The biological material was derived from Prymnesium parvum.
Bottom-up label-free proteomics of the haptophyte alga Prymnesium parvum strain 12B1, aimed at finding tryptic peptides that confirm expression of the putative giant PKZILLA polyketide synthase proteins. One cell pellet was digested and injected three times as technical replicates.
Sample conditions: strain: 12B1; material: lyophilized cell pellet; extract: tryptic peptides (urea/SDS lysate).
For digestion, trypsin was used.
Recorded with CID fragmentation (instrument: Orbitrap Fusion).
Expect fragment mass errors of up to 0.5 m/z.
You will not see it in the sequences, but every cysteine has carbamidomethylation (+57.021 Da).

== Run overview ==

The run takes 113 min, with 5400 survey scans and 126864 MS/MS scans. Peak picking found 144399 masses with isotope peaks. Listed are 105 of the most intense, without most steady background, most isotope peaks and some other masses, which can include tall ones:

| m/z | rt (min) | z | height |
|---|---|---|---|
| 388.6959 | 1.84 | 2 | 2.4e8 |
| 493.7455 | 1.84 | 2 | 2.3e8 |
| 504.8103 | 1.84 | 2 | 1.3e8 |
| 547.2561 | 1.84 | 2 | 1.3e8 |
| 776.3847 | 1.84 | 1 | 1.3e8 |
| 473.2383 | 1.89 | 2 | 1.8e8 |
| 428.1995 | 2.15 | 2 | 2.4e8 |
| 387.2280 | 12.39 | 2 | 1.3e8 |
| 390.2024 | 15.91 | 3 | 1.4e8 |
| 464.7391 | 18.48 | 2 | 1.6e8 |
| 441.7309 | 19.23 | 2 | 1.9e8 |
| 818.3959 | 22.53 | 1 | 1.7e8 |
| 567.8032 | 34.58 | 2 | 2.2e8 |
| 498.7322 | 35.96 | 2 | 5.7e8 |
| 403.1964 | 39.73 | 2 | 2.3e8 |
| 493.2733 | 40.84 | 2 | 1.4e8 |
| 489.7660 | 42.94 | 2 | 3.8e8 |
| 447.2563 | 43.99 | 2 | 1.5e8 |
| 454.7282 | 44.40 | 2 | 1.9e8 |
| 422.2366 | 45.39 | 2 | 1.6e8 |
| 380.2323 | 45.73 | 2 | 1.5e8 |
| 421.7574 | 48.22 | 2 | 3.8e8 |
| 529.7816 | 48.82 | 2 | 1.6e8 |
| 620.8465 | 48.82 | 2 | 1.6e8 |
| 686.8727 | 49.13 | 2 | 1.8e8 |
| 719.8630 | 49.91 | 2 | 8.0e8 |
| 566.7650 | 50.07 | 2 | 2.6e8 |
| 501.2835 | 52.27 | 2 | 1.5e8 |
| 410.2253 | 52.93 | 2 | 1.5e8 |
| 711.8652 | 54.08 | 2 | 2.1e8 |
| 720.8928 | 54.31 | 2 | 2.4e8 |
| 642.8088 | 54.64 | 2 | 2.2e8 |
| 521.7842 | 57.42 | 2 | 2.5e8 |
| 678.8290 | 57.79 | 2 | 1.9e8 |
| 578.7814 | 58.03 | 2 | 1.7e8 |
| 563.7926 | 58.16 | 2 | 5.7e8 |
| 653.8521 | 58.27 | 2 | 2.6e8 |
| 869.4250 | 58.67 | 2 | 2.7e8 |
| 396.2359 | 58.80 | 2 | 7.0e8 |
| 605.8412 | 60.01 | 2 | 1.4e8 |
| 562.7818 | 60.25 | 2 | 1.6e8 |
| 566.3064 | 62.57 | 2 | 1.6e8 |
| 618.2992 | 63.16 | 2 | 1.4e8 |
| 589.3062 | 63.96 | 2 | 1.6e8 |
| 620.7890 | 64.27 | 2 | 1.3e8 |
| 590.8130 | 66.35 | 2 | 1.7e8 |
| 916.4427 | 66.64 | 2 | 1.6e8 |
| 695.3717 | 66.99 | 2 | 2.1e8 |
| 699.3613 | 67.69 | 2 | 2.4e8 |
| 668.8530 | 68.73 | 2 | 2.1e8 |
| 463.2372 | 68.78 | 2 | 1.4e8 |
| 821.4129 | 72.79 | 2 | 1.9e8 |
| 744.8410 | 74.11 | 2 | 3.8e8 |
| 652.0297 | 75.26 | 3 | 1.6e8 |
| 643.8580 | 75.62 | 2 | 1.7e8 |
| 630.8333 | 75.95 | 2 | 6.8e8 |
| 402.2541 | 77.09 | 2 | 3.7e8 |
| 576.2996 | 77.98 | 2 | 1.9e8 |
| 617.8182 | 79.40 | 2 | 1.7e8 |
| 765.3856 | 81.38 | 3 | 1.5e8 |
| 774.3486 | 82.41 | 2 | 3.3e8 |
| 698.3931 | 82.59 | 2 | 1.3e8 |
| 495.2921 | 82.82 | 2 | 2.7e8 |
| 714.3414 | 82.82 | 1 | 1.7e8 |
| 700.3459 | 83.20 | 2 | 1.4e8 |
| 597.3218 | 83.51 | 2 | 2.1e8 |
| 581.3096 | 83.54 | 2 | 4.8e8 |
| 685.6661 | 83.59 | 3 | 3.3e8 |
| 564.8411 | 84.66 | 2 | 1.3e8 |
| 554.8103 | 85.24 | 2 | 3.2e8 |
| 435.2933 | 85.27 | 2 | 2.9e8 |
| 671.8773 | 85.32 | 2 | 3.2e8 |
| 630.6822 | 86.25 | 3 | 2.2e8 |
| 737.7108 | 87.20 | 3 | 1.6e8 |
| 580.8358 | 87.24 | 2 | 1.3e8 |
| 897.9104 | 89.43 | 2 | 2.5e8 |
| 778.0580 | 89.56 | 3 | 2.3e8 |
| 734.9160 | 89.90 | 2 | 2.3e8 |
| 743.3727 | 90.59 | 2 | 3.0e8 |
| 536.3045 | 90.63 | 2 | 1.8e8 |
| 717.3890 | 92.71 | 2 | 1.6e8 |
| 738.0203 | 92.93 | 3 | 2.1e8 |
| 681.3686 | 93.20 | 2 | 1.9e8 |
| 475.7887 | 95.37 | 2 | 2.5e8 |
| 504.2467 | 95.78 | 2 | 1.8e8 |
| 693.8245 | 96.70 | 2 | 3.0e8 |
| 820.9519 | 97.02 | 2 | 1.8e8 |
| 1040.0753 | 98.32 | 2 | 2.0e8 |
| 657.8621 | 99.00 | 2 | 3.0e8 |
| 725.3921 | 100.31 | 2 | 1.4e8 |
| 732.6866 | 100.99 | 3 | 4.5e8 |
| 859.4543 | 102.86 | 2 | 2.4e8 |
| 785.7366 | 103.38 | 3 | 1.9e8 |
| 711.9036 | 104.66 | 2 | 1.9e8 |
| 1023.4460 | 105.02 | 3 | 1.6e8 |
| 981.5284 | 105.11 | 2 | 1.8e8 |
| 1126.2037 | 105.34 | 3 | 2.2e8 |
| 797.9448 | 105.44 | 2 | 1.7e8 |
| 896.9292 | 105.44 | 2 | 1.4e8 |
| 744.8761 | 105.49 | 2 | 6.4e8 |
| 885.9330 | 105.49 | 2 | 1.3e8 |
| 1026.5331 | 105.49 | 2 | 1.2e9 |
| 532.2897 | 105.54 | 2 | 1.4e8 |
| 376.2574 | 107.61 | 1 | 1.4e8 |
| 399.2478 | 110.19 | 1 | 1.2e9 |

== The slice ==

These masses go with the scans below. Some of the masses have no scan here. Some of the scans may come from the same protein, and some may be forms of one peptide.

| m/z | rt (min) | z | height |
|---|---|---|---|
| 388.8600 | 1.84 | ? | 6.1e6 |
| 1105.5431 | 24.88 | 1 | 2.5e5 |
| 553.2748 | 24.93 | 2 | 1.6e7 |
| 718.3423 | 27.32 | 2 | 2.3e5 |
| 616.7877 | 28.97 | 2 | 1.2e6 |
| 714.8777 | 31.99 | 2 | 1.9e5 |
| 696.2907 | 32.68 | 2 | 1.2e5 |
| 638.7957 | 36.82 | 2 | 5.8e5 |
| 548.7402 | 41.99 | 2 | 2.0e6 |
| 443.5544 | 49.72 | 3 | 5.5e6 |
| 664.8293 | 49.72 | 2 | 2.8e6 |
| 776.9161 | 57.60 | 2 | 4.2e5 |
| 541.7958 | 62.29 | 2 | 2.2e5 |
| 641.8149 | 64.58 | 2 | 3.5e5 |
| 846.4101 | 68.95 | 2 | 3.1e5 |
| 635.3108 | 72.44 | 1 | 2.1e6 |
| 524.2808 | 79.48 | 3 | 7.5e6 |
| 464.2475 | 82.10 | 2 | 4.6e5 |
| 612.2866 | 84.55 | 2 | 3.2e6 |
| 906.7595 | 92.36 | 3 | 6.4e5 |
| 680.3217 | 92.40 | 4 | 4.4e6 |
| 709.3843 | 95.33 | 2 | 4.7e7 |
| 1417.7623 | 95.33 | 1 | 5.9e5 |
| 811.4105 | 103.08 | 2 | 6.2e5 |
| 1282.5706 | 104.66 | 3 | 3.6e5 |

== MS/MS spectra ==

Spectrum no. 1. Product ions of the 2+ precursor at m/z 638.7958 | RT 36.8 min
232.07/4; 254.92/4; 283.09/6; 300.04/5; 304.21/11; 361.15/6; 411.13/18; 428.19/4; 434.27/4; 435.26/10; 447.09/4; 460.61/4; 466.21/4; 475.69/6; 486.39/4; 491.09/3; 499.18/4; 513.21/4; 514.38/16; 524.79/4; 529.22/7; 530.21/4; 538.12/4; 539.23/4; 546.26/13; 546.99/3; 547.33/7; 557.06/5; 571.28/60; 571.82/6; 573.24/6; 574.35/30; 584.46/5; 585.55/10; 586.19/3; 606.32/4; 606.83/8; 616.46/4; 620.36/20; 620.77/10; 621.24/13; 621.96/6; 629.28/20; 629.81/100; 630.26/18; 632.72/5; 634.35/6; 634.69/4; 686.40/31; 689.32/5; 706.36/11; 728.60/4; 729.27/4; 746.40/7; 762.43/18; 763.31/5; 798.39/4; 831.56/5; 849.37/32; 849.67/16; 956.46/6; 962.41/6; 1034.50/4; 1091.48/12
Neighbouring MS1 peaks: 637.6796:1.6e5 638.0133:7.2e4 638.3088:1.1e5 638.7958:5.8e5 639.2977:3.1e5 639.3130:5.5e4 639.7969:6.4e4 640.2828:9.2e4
Ions assigned: b4-NH3 at 283.09, b4 at 300.04, y2 at 304.21, b5-NH3 at 411.13, b5 at 428.19, y4 at 514.38, y10++ at 546.26, y5 at 571.28, b6-H2O at 573.24, b6-NH3 at 574.35, precursor-H2O++ at 629.81, y6 at 686.40, b7-NH3 at 689.32, b7 at 706.36, b8-NH3 at 746.40, y7-H2O at 831.56, y7 at 849.37, b10-NH3 at 956.46, y9 at 1034.50, y10 at 1091.48
Best candidate: QGGGQYDGPIER [confident, 99%]
From: TNase-like domain-containing protein (AB1Y20_014453, A0AB34IDQ7)

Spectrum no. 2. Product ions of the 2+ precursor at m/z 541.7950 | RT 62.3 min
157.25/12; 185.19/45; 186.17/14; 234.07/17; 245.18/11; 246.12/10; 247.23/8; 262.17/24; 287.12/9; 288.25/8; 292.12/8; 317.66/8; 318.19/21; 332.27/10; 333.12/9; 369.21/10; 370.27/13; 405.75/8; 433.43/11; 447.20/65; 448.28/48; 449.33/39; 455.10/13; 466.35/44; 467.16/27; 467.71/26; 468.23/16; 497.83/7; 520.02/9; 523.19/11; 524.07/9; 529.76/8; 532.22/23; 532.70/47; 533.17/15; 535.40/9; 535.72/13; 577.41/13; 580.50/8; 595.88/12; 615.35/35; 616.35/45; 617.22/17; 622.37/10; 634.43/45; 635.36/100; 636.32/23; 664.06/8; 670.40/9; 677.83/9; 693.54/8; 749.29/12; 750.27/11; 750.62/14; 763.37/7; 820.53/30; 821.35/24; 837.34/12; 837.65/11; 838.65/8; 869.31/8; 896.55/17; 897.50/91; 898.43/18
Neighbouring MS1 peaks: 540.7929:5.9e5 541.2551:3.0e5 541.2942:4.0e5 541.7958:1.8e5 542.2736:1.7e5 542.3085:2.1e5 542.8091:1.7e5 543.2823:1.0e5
Ions assigned: -
Best candidate: unassigned

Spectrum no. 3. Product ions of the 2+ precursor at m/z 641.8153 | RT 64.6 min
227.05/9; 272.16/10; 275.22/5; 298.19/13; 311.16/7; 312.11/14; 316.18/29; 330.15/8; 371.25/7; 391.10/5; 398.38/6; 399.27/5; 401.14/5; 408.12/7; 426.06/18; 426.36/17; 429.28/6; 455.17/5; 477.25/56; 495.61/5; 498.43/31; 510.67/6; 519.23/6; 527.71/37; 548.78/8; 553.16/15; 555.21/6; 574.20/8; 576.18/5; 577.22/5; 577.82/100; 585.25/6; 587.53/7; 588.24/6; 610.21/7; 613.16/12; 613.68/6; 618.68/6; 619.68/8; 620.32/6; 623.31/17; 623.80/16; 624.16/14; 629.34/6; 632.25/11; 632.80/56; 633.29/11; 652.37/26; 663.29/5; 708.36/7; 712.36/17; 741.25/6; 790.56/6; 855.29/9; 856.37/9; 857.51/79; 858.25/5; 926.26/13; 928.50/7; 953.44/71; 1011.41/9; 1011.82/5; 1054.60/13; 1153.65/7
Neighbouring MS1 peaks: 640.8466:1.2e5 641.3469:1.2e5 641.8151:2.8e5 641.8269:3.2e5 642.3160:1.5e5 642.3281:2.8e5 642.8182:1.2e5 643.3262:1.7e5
Ions assigned: y2 at 275.22, b3-H2O at 312.11, b3 at 330.15, y8++ at 477.25, y9++ at 527.71, y4 at 553.16, b6-H2O at 613.16, precursor-H2O++ at 632.80, y5 at 652.37, b7-H2O at 712.36, y8 at 953.44, y9 at 1054.60, y10 at 1153.65
Best candidate: EVTPGFVYDQK [confident, 99%]
From: Dynein heavy chain (AB1Y20_007882, A0AB34IW81)

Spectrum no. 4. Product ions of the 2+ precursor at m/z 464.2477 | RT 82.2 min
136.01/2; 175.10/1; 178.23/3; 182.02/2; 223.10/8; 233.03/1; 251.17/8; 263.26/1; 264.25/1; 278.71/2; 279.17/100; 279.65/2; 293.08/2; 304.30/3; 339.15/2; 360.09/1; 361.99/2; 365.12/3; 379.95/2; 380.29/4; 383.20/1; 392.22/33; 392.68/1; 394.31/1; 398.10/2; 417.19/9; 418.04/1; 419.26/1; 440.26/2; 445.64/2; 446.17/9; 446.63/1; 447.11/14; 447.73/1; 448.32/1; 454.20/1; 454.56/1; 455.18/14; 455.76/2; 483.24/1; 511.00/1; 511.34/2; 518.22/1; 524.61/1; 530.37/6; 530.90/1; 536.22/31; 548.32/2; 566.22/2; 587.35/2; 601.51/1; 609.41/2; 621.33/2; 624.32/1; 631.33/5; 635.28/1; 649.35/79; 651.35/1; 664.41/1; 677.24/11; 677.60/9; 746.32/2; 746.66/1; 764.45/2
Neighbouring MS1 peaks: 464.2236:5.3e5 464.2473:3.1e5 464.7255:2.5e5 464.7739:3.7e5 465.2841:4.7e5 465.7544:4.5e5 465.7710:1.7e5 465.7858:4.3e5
Ions assigned: a2 at 223.10, b2 at 251.17, y2 at 304.30, y5++ at 339.15, b3-H2O at 380.29, y3 at 417.19, y3 isotope at 418.04, precursor-H2O++ at 455.18, b4 at 511.34, y4 at 530.37, y5 at 677.24
Best candidate: YSFLLER [fairly confident, 90%]
From: Dynein heavy chain (AB1Y20_007882, A0AB34IW81)

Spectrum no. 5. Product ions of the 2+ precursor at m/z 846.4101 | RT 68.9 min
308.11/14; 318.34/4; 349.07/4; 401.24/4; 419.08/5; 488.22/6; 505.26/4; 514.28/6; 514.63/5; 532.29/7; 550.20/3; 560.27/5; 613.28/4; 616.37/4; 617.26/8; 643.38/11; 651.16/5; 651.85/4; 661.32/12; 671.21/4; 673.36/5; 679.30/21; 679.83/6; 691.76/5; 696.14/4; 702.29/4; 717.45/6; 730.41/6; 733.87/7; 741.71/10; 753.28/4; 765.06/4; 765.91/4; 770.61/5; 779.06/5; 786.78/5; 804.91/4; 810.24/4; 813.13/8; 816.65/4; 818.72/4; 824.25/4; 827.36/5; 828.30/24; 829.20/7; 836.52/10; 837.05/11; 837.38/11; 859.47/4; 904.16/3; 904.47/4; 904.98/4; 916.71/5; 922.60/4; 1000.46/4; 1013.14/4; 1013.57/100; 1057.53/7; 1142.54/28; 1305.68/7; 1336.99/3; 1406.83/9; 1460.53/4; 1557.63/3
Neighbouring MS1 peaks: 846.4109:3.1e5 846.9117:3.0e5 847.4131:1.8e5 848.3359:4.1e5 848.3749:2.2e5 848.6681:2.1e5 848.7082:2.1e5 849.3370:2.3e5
Ions assigned: y5 at 488.22, b5-H2O at 532.29, b5 at 550.20, y6 at 617.26, b6-H2O at 661.32, b6 at 679.30, y7 at 730.41, precursor-H2O++ at 837.38, y8 at 859.47, y10 at 1013.57, b10-H2O at 1057.53, y11 at 1142.54, y12 at 1305.68, y13 at 1406.83
Best candidate: AITTYEPGELEGQAGR [confident, 99%]
From: Uncharacterized protein (AB1Y20_001276, A0AB34KB69)

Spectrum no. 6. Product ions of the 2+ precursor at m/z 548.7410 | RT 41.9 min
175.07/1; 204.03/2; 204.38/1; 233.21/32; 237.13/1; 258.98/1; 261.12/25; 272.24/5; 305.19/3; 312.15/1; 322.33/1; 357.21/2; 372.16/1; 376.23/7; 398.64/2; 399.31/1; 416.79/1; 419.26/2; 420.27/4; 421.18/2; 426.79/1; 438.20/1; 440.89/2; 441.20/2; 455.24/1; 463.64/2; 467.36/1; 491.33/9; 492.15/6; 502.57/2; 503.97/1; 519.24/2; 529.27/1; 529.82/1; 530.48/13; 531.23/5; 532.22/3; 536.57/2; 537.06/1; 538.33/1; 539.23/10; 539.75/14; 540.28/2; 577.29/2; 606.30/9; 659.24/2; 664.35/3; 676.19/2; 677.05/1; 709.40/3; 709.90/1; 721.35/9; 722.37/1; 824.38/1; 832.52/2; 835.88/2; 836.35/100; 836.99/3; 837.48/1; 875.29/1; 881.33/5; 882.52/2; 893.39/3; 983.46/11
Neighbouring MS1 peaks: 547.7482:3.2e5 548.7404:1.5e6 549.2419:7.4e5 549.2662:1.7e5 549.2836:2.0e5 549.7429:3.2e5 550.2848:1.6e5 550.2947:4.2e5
Ions assigned: -
Best candidate: unidentified

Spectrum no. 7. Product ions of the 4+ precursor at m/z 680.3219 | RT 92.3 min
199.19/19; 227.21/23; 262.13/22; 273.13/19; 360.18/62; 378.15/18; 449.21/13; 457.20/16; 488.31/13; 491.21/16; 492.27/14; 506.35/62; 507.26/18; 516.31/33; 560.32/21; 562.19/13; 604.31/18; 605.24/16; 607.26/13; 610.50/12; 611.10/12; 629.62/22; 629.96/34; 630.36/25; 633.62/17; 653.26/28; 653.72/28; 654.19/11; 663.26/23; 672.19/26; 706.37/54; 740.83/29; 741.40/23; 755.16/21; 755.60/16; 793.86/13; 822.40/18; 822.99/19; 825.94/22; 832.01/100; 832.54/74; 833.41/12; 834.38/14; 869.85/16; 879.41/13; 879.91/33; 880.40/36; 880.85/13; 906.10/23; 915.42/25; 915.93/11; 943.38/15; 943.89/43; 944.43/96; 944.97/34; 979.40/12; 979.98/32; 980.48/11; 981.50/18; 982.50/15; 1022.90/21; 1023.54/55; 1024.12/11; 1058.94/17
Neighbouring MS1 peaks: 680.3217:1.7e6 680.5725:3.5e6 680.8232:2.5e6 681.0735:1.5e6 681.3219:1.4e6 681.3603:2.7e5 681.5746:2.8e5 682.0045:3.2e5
Ions assigned: a2 at 199.19, b2 at 227.21, y2-NH3 at 273.13, b4 at 457.20, b5 at 604.31, y16+++ at 610.50, y17+++ at 629.62, y18+++ at 653.26, y13++ at 740.83, y14++ at 822.40, y15++ at 879.91, y16++ at 915.42, y17++ at 943.89, y18++ at 979.40, y9 at 981.50, y19++ at 1022.90
Best candidate: IIDDFASAGADYITFHPEATGHVDR [confident, 99%]
From: Ribulose-phosphate 3-epimerase (AB1Y20_005397, A0AB34J6E3)

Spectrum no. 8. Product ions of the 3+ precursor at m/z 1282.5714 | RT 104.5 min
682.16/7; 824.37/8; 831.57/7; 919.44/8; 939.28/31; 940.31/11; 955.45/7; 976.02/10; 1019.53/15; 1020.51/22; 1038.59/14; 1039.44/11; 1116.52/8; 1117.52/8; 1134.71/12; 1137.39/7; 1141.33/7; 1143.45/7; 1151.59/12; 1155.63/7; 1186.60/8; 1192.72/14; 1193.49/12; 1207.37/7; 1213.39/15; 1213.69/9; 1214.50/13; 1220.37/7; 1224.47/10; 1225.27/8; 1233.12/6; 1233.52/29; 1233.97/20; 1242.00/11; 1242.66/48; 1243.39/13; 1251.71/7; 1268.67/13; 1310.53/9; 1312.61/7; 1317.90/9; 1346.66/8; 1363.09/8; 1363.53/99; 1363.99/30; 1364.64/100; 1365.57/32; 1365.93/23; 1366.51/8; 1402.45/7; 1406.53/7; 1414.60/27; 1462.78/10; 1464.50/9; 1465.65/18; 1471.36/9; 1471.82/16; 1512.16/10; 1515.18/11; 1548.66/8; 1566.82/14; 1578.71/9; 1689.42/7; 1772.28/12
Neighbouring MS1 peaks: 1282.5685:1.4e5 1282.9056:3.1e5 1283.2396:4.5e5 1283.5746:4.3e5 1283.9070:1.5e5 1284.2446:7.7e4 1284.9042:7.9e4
Ions assigned: y7 at 824.37, b18-H2O++ at 831.57, y8 at 939.28, y8 isotope at 940.31, b20++ at 955.45, b10 at 1019.53, y9-H2O at 1020.51, y9 at 1038.59, y9 isotope at 1039.44, b11 at 1116.52, y21++ at 1141.33, y10 at 1151.59, b24++ at 1192.72, b12 at 1213.69, y23++ at 1220.37, b25-H2O++ at 1233.12, b25++ at 1242.00, y24++ at 1268.67, b13 at 1310.53, y12-NH3 at 1346.66, y12 at 1363.53, y26++ at 1365.93, y27++ at 1414.60, y13 at 1462.78, y29++ at 1471.36, b30++ at 1512.16, y31++ at 1578.71
Best candidate: KLAETFQSGGPPPPGTGGDDDDEDVPDLVDNFEEASK [fairly confident, 90%]
From: Nascent polypeptide-associated complex subunit beta (AB1Y20_018487, A0AB34JNY7)

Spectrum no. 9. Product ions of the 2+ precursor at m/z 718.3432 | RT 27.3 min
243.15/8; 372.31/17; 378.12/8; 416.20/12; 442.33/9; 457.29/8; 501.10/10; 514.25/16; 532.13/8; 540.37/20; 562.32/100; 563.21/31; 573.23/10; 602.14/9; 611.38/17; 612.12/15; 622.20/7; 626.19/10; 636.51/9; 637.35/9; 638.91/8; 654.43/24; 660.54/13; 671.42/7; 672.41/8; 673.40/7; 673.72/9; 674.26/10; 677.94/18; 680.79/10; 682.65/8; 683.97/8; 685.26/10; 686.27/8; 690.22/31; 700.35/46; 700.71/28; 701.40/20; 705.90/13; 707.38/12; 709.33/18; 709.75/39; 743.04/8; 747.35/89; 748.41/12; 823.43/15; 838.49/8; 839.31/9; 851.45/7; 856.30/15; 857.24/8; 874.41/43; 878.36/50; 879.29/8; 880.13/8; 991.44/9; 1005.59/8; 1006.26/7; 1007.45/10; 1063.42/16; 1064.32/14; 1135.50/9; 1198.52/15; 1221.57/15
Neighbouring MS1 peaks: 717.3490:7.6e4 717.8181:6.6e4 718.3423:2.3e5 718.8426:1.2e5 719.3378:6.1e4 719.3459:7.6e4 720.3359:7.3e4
Ions assigned: y4 at 378.12, y6 at 562.32, y6 isotope at 563.21, y14++ at 611.38, b8-H2O at 671.42, y7-H2O at 672.41, y7 at 690.22, precursor-H2O++ at 709.75, y8 at 747.35, y8 isotope at 748.41, b10-H2O at 856.30, b10-H2O isotope at 857.24, b10 at 874.41, y9 at 878.36, y9 isotope at 879.29, y12 at 1063.42, y14 at 1221.57
Best candidate: LTSAGGAMGQPSGSSK [confident, 99%]
From: Peroxin-5 (AB1Y20_000450, A0AB34K6H2)

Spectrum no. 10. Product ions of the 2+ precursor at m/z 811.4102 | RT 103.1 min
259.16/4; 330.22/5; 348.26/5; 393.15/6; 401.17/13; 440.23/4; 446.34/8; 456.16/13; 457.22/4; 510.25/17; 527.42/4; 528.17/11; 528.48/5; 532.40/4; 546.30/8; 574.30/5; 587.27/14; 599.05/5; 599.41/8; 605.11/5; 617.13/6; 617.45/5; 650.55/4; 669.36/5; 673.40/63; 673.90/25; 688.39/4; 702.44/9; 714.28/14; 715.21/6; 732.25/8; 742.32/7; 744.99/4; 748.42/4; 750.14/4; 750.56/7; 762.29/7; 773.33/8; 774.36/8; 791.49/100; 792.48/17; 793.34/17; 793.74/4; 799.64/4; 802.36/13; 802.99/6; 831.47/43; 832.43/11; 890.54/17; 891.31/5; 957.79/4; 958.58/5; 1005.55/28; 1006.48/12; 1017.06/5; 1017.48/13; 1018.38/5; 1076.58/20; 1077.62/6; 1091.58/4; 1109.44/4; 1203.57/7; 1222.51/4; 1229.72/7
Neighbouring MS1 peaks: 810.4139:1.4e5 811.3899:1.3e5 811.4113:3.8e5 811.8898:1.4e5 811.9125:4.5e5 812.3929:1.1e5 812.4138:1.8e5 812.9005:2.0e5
Ions assigned: b2-H2O at 259.16, y3 at 393.15, b5-H2O at 528.17, b5 at 546.30, y11++ at 574.30, b6-H2O at 599.41, b6 at 617.45, y13++ at 673.40, b7-H2O at 714.28, b7-H2O isotope at 715.21, b7 at 732.25, y7-NH3 at 774.36, y7 at 791.49, y7 isotope at 792.48, precursor-H2O++ at 802.36, b8 at 831.47, b8 isotope at 832.43, y8 at 890.54, y9 at 1005.55, y9 isotope at 1006.48, y10 at 1076.58, y10 isotope at 1077.62, b12 at 1229.72
Best candidate: EFPTAADVPSTLFAR [confident, 99%]
From: TNase-like domain-containing protein (AB1Y20_014453, A0AB34IDQ7)

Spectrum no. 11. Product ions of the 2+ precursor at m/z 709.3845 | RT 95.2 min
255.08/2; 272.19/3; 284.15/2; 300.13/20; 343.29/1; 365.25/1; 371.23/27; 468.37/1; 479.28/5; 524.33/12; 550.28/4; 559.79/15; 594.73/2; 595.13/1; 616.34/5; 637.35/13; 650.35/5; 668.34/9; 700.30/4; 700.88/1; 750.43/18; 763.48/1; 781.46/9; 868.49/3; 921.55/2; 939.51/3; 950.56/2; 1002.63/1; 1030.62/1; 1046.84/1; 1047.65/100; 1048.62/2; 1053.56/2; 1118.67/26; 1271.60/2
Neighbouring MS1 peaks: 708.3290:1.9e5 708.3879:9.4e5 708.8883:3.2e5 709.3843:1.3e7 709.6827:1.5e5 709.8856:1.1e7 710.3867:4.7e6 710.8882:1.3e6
Ions assigned: a3 at 272.19, b3 at 300.13, y3 at 365.25, b4 at 371.23, y4 at 479.28, y10++ at 524.33, y5 at 550.28, y11++ at 559.79, y12++ at 616.34, y6 at 637.35, b7-H2O at 650.35, b7 at 668.34, precursor-H2O++ at 700.30, y7 at 750.43, b8-H2O at 763.48, b8 at 781.46, b9 at 868.49, b10-H2O at 921.55, b10 at 939.51, y9 at 950.56, y10 at 1047.65, y10 isotope at 1048.62, b11 at 1053.56, y11 at 1118.67
Best candidate: DAIAPSILSANFAK [confident, 99%]
From: Ribulose-phosphate 3-epimerase (AB1Y20_005397, A0AB34J6E3)

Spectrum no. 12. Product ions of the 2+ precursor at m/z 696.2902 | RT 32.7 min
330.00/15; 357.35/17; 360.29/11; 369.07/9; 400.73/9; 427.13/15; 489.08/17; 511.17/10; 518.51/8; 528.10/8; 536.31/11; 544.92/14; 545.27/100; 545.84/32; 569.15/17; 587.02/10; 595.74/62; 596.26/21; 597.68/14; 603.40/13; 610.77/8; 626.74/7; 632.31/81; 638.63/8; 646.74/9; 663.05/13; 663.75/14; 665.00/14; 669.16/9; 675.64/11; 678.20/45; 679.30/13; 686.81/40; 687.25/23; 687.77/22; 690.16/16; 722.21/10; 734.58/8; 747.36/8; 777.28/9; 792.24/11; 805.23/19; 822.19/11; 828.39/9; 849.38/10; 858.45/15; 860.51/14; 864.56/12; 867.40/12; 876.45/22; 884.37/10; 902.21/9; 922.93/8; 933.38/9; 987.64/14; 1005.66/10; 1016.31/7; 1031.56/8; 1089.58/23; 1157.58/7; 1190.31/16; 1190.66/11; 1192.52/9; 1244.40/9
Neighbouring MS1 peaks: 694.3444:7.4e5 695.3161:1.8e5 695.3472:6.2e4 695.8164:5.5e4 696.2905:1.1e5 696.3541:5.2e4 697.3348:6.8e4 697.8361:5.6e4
Ions assigned: b4-H2O at 369.07, y11++ at 603.40, precursor-H2O++ at 686.81, y6 at 734.58, y7 at 805.23, b9 at 858.45, y8 at 876.45, b10 or y9-H2O at 987.64, y9 at 1005.66
Best candidate: EGEAEAAAEEEEK [fairly confident, 90%]
From: PDZ domain-containing protein (AB1Y20_012394, A0AB34IS00)

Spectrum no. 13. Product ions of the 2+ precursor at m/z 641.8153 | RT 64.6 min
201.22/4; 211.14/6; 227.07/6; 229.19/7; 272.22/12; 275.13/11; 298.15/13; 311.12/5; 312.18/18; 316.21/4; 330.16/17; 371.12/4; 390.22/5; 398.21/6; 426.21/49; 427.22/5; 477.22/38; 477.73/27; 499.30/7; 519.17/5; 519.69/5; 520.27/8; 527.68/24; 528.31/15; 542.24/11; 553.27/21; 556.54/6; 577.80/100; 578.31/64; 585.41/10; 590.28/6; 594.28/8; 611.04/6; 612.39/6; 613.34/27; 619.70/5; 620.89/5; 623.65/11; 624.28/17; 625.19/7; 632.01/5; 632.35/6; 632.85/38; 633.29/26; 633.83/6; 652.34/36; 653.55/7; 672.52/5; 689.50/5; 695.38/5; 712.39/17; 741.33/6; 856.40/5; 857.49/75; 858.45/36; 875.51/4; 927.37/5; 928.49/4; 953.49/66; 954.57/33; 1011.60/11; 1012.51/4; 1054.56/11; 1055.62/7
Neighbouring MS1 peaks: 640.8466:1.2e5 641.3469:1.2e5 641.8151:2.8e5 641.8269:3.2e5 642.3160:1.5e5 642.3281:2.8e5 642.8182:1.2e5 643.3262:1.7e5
The same precursor as scan 3 and at about the same time. Recurring here: scan 3's b3, y2, y4, y5, y8, y8++, y9 and y9++.
Ions assigned: a2 at 201.22, b2-H2O at 211.14, b2 at 229.19, y2 at 275.13, b3-H2O at 312.18, b3 at 330.16, y3 at 390.22, b4 at 427.22, y8++ at 477.22, y9++ at 527.68, y4 at 553.27, b6-H2O at 613.34, precursor-H2O++ at 632.85, y5 at 652.34, b7-H2O at 712.39, y7 at 856.40, b8-H2O at 875.51, y8 at 953.49, y8 isotope at 954.57, y9 at 1054.56, y9 isotope at 1055.62
Best candidate: EVTPGFVYDQK [confident, 99%]
From: Dynein heavy chain (AB1Y20_007882, A0AB34IW81)

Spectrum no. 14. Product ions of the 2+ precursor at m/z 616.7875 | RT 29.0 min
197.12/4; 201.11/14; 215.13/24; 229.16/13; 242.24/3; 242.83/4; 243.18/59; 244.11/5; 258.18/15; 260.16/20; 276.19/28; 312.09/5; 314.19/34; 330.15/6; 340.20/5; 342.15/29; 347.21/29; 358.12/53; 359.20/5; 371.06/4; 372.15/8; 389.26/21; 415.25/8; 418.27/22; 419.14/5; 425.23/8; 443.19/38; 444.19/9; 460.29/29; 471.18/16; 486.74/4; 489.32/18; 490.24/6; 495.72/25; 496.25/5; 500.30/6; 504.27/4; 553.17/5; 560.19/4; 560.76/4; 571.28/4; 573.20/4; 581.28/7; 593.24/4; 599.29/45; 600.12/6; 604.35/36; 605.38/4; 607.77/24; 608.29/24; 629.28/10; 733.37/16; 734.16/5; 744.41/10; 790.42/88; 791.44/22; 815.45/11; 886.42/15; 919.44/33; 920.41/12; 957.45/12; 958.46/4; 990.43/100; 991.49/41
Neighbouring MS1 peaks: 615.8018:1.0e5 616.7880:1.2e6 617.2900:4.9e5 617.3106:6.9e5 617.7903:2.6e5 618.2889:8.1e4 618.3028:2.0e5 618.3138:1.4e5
Ions assigned: a2 at 215.13, b2 at 243.18, y2-H2O at 258.18, y2 at 276.19, b3 at 314.19, y3-NH3 at 330.15, y3 at 347.21, a4 at 415.25, y4 at 418.27, y4 isotope at 419.14, b4-H2O at 425.23, b4 at 443.19, b4 isotope at 444.19, y9++ at 460.29, y5 at 489.32, y5 isotope at 490.24, y10++ at 495.72, b5 at 500.30, y6 at 604.35, y6 isotope at 605.38, precursor-H2O++ at 607.77, b6 at 629.28, y7 at 733.37, b7 at 744.41, y8 at 790.42, y8 isotope at 791.44, b8 at 815.45, b9 at 886.42, y9 at 919.44, y9 isotope at 920.41, b10 at 957.45, b10 isotope at 958.46, y10 at 990.43, y10 isotope at 991.49
Best candidate: LEAEGEDAAATR [confident, 99%]
From: DUF1995 domain-containing protein (AB1Y20_022215, A0AB34JIP4)

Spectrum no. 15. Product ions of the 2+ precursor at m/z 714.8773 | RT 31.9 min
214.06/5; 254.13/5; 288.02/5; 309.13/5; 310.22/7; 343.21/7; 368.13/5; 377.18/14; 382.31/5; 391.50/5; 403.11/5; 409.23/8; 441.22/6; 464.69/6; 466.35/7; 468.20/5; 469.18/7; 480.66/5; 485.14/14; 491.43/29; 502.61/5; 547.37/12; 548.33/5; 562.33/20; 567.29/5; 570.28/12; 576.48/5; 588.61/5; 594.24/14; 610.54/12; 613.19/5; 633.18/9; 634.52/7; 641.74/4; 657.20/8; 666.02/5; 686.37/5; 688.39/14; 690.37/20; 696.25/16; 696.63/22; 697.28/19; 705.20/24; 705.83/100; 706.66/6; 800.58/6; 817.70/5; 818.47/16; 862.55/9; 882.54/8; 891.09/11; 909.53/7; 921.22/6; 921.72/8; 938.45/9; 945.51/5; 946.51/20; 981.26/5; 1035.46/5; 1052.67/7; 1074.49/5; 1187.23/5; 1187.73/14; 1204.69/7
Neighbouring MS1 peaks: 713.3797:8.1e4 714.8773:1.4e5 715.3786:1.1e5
Ions assigned: y3 at 377.18, b4-NH3 at 466.35, y4 at 491.43, y5 at 562.33, b5-NH3 or y10++ at 594.24, y6 at 690.37, precursor-H2O++ at 705.83, y7 at 818.47, b8 at 938.45, y8 at 946.51, b9-NH3 at 1035.46, b9 at 1052.67, y9 at 1074.49, y10 at 1187.73
Best candidate: QLLQQQQANTTR [confident, 99%]
From: Vacuolar protein sorting-associated protein 13 DH-like domain-containing protein (AB1Y20_022928, A0AB34JEM8)

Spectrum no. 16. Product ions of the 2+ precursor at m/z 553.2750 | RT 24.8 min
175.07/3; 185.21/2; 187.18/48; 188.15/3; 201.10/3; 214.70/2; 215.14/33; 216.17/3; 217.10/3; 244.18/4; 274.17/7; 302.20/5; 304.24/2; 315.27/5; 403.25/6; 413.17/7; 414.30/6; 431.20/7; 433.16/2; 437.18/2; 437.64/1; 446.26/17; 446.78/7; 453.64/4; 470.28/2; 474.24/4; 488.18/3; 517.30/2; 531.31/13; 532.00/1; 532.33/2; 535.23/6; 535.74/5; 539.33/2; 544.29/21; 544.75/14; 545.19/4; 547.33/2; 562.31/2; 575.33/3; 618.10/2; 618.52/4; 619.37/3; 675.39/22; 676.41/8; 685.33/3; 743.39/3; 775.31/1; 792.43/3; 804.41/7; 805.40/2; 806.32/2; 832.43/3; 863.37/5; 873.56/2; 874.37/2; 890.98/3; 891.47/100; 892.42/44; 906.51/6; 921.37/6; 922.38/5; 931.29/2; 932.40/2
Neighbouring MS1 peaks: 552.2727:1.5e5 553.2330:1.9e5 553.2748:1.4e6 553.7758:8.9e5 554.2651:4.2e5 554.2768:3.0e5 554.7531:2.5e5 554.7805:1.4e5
Ions assigned: y1 at 175.07, a2 at 187.18, b2 at 215.14, b3 at 302.20, b4-H2O at 413.17, b4 at 431.20, y9++ at 446.26, b5-H2O at 470.28, y4 at 474.24, b5 at 488.18, y5 at 531.31, precursor-H2O++ at 544.29, b6 at 575.33, y7 at 675.39, y7 isotope at 676.41, b8-H2O at 685.33, b9 at 832.43, y9 at 891.47, y9 isotope at 892.42
Best candidate: TISEGSGAEVR [confident, 99%]
From: peptidylprolyl isomerase (AB1Y20_010399, A0AB34IRU9)

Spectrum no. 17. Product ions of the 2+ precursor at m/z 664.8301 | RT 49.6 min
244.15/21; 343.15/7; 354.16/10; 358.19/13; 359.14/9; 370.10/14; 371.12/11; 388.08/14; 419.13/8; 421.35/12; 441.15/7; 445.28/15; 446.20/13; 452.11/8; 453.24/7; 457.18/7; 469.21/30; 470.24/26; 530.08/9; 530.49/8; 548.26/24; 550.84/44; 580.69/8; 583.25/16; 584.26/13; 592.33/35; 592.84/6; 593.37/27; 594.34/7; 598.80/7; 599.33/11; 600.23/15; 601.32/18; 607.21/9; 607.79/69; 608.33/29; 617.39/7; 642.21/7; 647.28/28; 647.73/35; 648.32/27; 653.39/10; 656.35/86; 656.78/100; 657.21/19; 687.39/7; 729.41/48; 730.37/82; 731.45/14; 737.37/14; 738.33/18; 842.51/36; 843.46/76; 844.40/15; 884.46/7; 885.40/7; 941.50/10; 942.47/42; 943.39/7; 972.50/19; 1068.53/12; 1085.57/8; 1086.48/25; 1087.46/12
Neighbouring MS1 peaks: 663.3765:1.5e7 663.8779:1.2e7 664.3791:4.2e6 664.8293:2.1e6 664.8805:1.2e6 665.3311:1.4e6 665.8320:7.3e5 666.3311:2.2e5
Ions assigned: y2 at 244.15, y3 at 358.19, b4-H2O at 370.10, b4 at 388.08, y4 at 445.28, b5-H2O at 469.21, y5 at 592.33, b6 at 600.23, y11++ at 607.79, precursor-NH3++ at 656.78, y6 at 729.41, b7 at 737.37, y7 at 842.51, b8 at 884.46, y8 at 941.50, b10-NH3 at 1068.53, b10 at 1085.57
Best candidate: DNGTVIHFSNPK [confident, 99%]
From: Nascent polypeptide-associated complex subunit beta (AB1Y20_018487, A0AB34JNY7)

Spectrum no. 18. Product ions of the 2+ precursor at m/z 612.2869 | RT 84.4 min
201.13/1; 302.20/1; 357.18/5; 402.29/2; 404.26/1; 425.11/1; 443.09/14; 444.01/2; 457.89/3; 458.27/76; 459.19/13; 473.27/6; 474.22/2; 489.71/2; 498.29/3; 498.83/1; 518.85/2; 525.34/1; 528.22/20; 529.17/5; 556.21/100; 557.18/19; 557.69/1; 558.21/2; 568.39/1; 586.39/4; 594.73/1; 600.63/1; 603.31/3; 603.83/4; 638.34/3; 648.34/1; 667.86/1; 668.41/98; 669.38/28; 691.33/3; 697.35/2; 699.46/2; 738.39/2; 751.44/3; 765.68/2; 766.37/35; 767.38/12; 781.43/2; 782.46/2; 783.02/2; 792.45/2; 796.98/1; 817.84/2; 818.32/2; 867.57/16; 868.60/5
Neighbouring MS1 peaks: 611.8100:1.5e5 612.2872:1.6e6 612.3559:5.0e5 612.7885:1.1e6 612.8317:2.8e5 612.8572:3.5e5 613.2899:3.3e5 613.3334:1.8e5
Ions assigned: -
Best candidate: unassigned

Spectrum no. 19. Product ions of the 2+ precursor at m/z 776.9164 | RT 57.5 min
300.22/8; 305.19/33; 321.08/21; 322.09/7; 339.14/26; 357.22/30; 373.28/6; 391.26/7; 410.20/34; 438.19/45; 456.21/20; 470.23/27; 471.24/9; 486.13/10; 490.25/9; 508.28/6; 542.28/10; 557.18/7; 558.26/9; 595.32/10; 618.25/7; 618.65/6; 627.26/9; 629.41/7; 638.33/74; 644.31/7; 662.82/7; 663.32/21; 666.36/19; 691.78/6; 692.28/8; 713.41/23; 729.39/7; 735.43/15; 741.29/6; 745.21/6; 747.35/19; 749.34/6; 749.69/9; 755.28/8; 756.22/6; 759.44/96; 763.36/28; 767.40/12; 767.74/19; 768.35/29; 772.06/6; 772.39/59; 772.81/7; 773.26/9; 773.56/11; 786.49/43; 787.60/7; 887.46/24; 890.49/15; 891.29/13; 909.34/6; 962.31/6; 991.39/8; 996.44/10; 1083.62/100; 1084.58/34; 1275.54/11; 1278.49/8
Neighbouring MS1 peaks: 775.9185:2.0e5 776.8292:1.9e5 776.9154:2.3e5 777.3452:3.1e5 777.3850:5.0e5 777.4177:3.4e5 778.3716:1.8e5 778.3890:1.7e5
Ions assigned: y3 at 373.28, b5 at 470.23, b5 isotope at 471.24, y10++ at 542.28, b7 at 666.36, b8-H2O at 749.34, b8 at 767.40, precursor-H2O++ at 767.74, y7 at 786.49, y7 isotope at 787.60, y8 at 887.46, y10 at 1083.62, y10 isotope at 1084.58
Best candidate: VAIGEPVTPSTQTPR [fairly confident, 90%]
From: UBA domain-containing protein (AB1Y20_020247, A0AB34JWK0)

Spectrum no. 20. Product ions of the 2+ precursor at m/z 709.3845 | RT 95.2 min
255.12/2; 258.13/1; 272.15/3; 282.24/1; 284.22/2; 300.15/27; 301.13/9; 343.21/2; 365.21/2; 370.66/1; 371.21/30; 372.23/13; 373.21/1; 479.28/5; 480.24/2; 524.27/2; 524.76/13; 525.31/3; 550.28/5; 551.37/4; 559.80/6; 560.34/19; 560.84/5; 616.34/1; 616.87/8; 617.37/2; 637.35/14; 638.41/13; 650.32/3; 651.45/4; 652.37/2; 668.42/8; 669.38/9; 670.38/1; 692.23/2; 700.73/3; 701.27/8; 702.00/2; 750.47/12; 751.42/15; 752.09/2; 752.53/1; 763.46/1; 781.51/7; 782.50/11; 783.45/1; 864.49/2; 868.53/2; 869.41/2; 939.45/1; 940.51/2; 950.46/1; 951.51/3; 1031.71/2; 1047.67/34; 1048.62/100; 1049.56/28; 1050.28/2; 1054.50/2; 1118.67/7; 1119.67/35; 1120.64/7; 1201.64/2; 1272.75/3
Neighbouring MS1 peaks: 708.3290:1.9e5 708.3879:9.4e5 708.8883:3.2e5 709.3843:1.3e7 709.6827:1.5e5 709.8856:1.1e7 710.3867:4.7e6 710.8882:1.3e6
Same precursor as scan 11 and at about the same time. Recurring here: that scan's y4, y5, y6, y7, y10, y10++, y11 and y11++.
Ions assigned: a3 at 272.15, b3 at 300.15, y3 at 365.21, b4 at 371.21, y4 at 479.28, y10++ at 524.76, y5 at 550.28, y11++ at 559.80, y6 at 637.35, b7-H2O at 650.32, b7 at 668.42, y7 at 750.47, b8 at 781.51, b9 at 868.53, y10 at 1047.67, y11 at 1118.67
Best candidate: DAIAPSILSANFAK [confident, 99%]
From: Ribulose-phosphate 3-epimerase (AB1Y20_005397, A0AB34J6E3)

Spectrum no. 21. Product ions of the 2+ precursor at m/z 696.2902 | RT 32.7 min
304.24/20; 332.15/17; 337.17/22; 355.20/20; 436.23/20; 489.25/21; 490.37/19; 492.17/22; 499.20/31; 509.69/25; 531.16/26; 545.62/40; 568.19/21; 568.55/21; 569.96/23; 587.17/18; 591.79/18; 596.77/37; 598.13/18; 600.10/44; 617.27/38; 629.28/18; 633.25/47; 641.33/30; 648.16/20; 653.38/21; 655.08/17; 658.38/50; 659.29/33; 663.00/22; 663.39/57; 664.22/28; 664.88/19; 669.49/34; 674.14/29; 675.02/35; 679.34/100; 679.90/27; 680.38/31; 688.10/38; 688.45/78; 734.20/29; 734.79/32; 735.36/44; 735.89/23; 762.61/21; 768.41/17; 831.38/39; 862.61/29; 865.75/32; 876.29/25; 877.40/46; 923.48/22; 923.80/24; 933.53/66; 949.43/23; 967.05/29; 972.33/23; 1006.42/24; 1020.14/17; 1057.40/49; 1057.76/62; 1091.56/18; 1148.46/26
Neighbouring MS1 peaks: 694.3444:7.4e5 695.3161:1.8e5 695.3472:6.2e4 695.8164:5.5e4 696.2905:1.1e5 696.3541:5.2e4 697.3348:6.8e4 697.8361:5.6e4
Ions assigned: b6 at 587.17, b7 at 658.38, y5 at 663.39, y5 isotope at 664.22, y6 at 734.20, y8 at 876.29
Best candidate: EGEAEAAAEEEEK [fairly confident, 90%]
From: PDZ domain-containing protein (AB1Y20_012394, A0AB34IS00)

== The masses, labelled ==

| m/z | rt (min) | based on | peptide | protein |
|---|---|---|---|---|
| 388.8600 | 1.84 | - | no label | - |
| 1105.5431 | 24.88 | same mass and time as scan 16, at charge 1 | TISEGSGAEVR | peptidylprolyl isomerase (A0AB34IRU9) |
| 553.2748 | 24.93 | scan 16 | TISEGSGAEVR | peptidylprolyl isomerase (A0AB34IRU9) |
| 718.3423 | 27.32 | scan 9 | LTSAGGAMGQPSGSSK | Peroxin-5 (A0AB34K6H2) |
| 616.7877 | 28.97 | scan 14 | LEAEGEDAAATR | DUF1995 domain-containing protein (A0AB34JIP4) |
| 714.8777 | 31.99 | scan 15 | QLLQQQQANTTR | Vacuolar protein sorting-associated protein 13 DH-like domain-containing protein (A0AB34JEM8) |
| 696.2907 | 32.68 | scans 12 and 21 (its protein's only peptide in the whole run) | EGEAEAAAEEEEK | PDZ domain-containing protein (A0AB34IS00) (rests on one peptide) |
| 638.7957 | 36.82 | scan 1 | QGGGQYDGPIER | TNase-like domain-containing protein (A0AB34IDQ7) |
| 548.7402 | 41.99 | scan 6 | no label | - |
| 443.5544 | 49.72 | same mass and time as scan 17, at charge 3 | DNGTVIHFSNPK | Nascent polypeptide-associated complex subunit beta (A0AB34JNY7) |
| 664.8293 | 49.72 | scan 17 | DNGTVIHFSNPK | Nascent polypeptide-associated complex subunit beta (A0AB34JNY7) |
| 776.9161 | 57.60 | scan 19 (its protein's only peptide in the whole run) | VAIGEPVTPSTQTPR | UBA domain-containing protein (A0AB34JWK0) (rests on one peptide) |
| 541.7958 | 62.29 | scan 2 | no label | - |
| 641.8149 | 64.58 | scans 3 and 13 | EVTPGFVYDQK | Dynein heavy chain (A0AB34IW81) |
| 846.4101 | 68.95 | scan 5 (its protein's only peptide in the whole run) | AITTYEPGELEGQAGR | Uncharacterized protein (A0AB34KB69) (rests on one peptide) |
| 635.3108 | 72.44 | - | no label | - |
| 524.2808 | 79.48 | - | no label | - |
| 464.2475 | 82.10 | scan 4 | YSFLLER | Dynein heavy chain (A0AB34IW81) |
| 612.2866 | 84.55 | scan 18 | no label | - |
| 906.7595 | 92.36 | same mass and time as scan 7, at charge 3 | IIDDFASAGADYITFHPEATGHVDR | Ribulose-phosphate 3-epimerase (A0AB34J6E3) |
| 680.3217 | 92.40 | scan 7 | IIDDFASAGADYITFHPEATGHVDR | Ribulose-phosphate 3-epimerase (A0AB34J6E3) |
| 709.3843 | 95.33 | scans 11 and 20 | DAIAPSILSANFAK | Ribulose-phosphate 3-epimerase (A0AB34J6E3) |
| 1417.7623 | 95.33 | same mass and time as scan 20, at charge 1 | DAIAPSILSANFAK | Ribulose-phosphate 3-epimerase (A0AB34J6E3) |
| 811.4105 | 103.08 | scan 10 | EFPTAADVPSTLFAR | TNase-like domain-containing protein (A0AB34IDQ7) |
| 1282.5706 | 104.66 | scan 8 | KLAETFQSGGPPPPGTGGDDDDEDVPDLVDNFEEASK | Nascent polypeptide-associated complex subunit beta (A0AB34JNY7) |

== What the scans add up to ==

- Scans 1 and 10: 2 peptides of TNase-like domain-containing protein (AB1Y20_014453, A0AB34IDQ7). These scans cover residues 64-78 and 203-214 of its 921 residues.
- Scans 3, 4 and 13: 2 peptides of Dynein heavy chain (AB1Y20_007882, A0AB34IW81). These scans cover residues 1423-1433 and 1449-1455 of its 3521 residues.
- Scans 7, 11 and 20: 2 peptides of Ribulose-phosphate 3-epimerase (AB1Y20_005397, A0AB34J6E3). These scans cover residues 40-53 and 113-137 of its 259 residues.
- Scans 8 and 17: 2 peptides of Nascent polypeptide-associated complex subunit beta (AB1Y20_018487, A0AB34JNY7). These scans cover residues 62-73 and 115-151 of its 151 residues.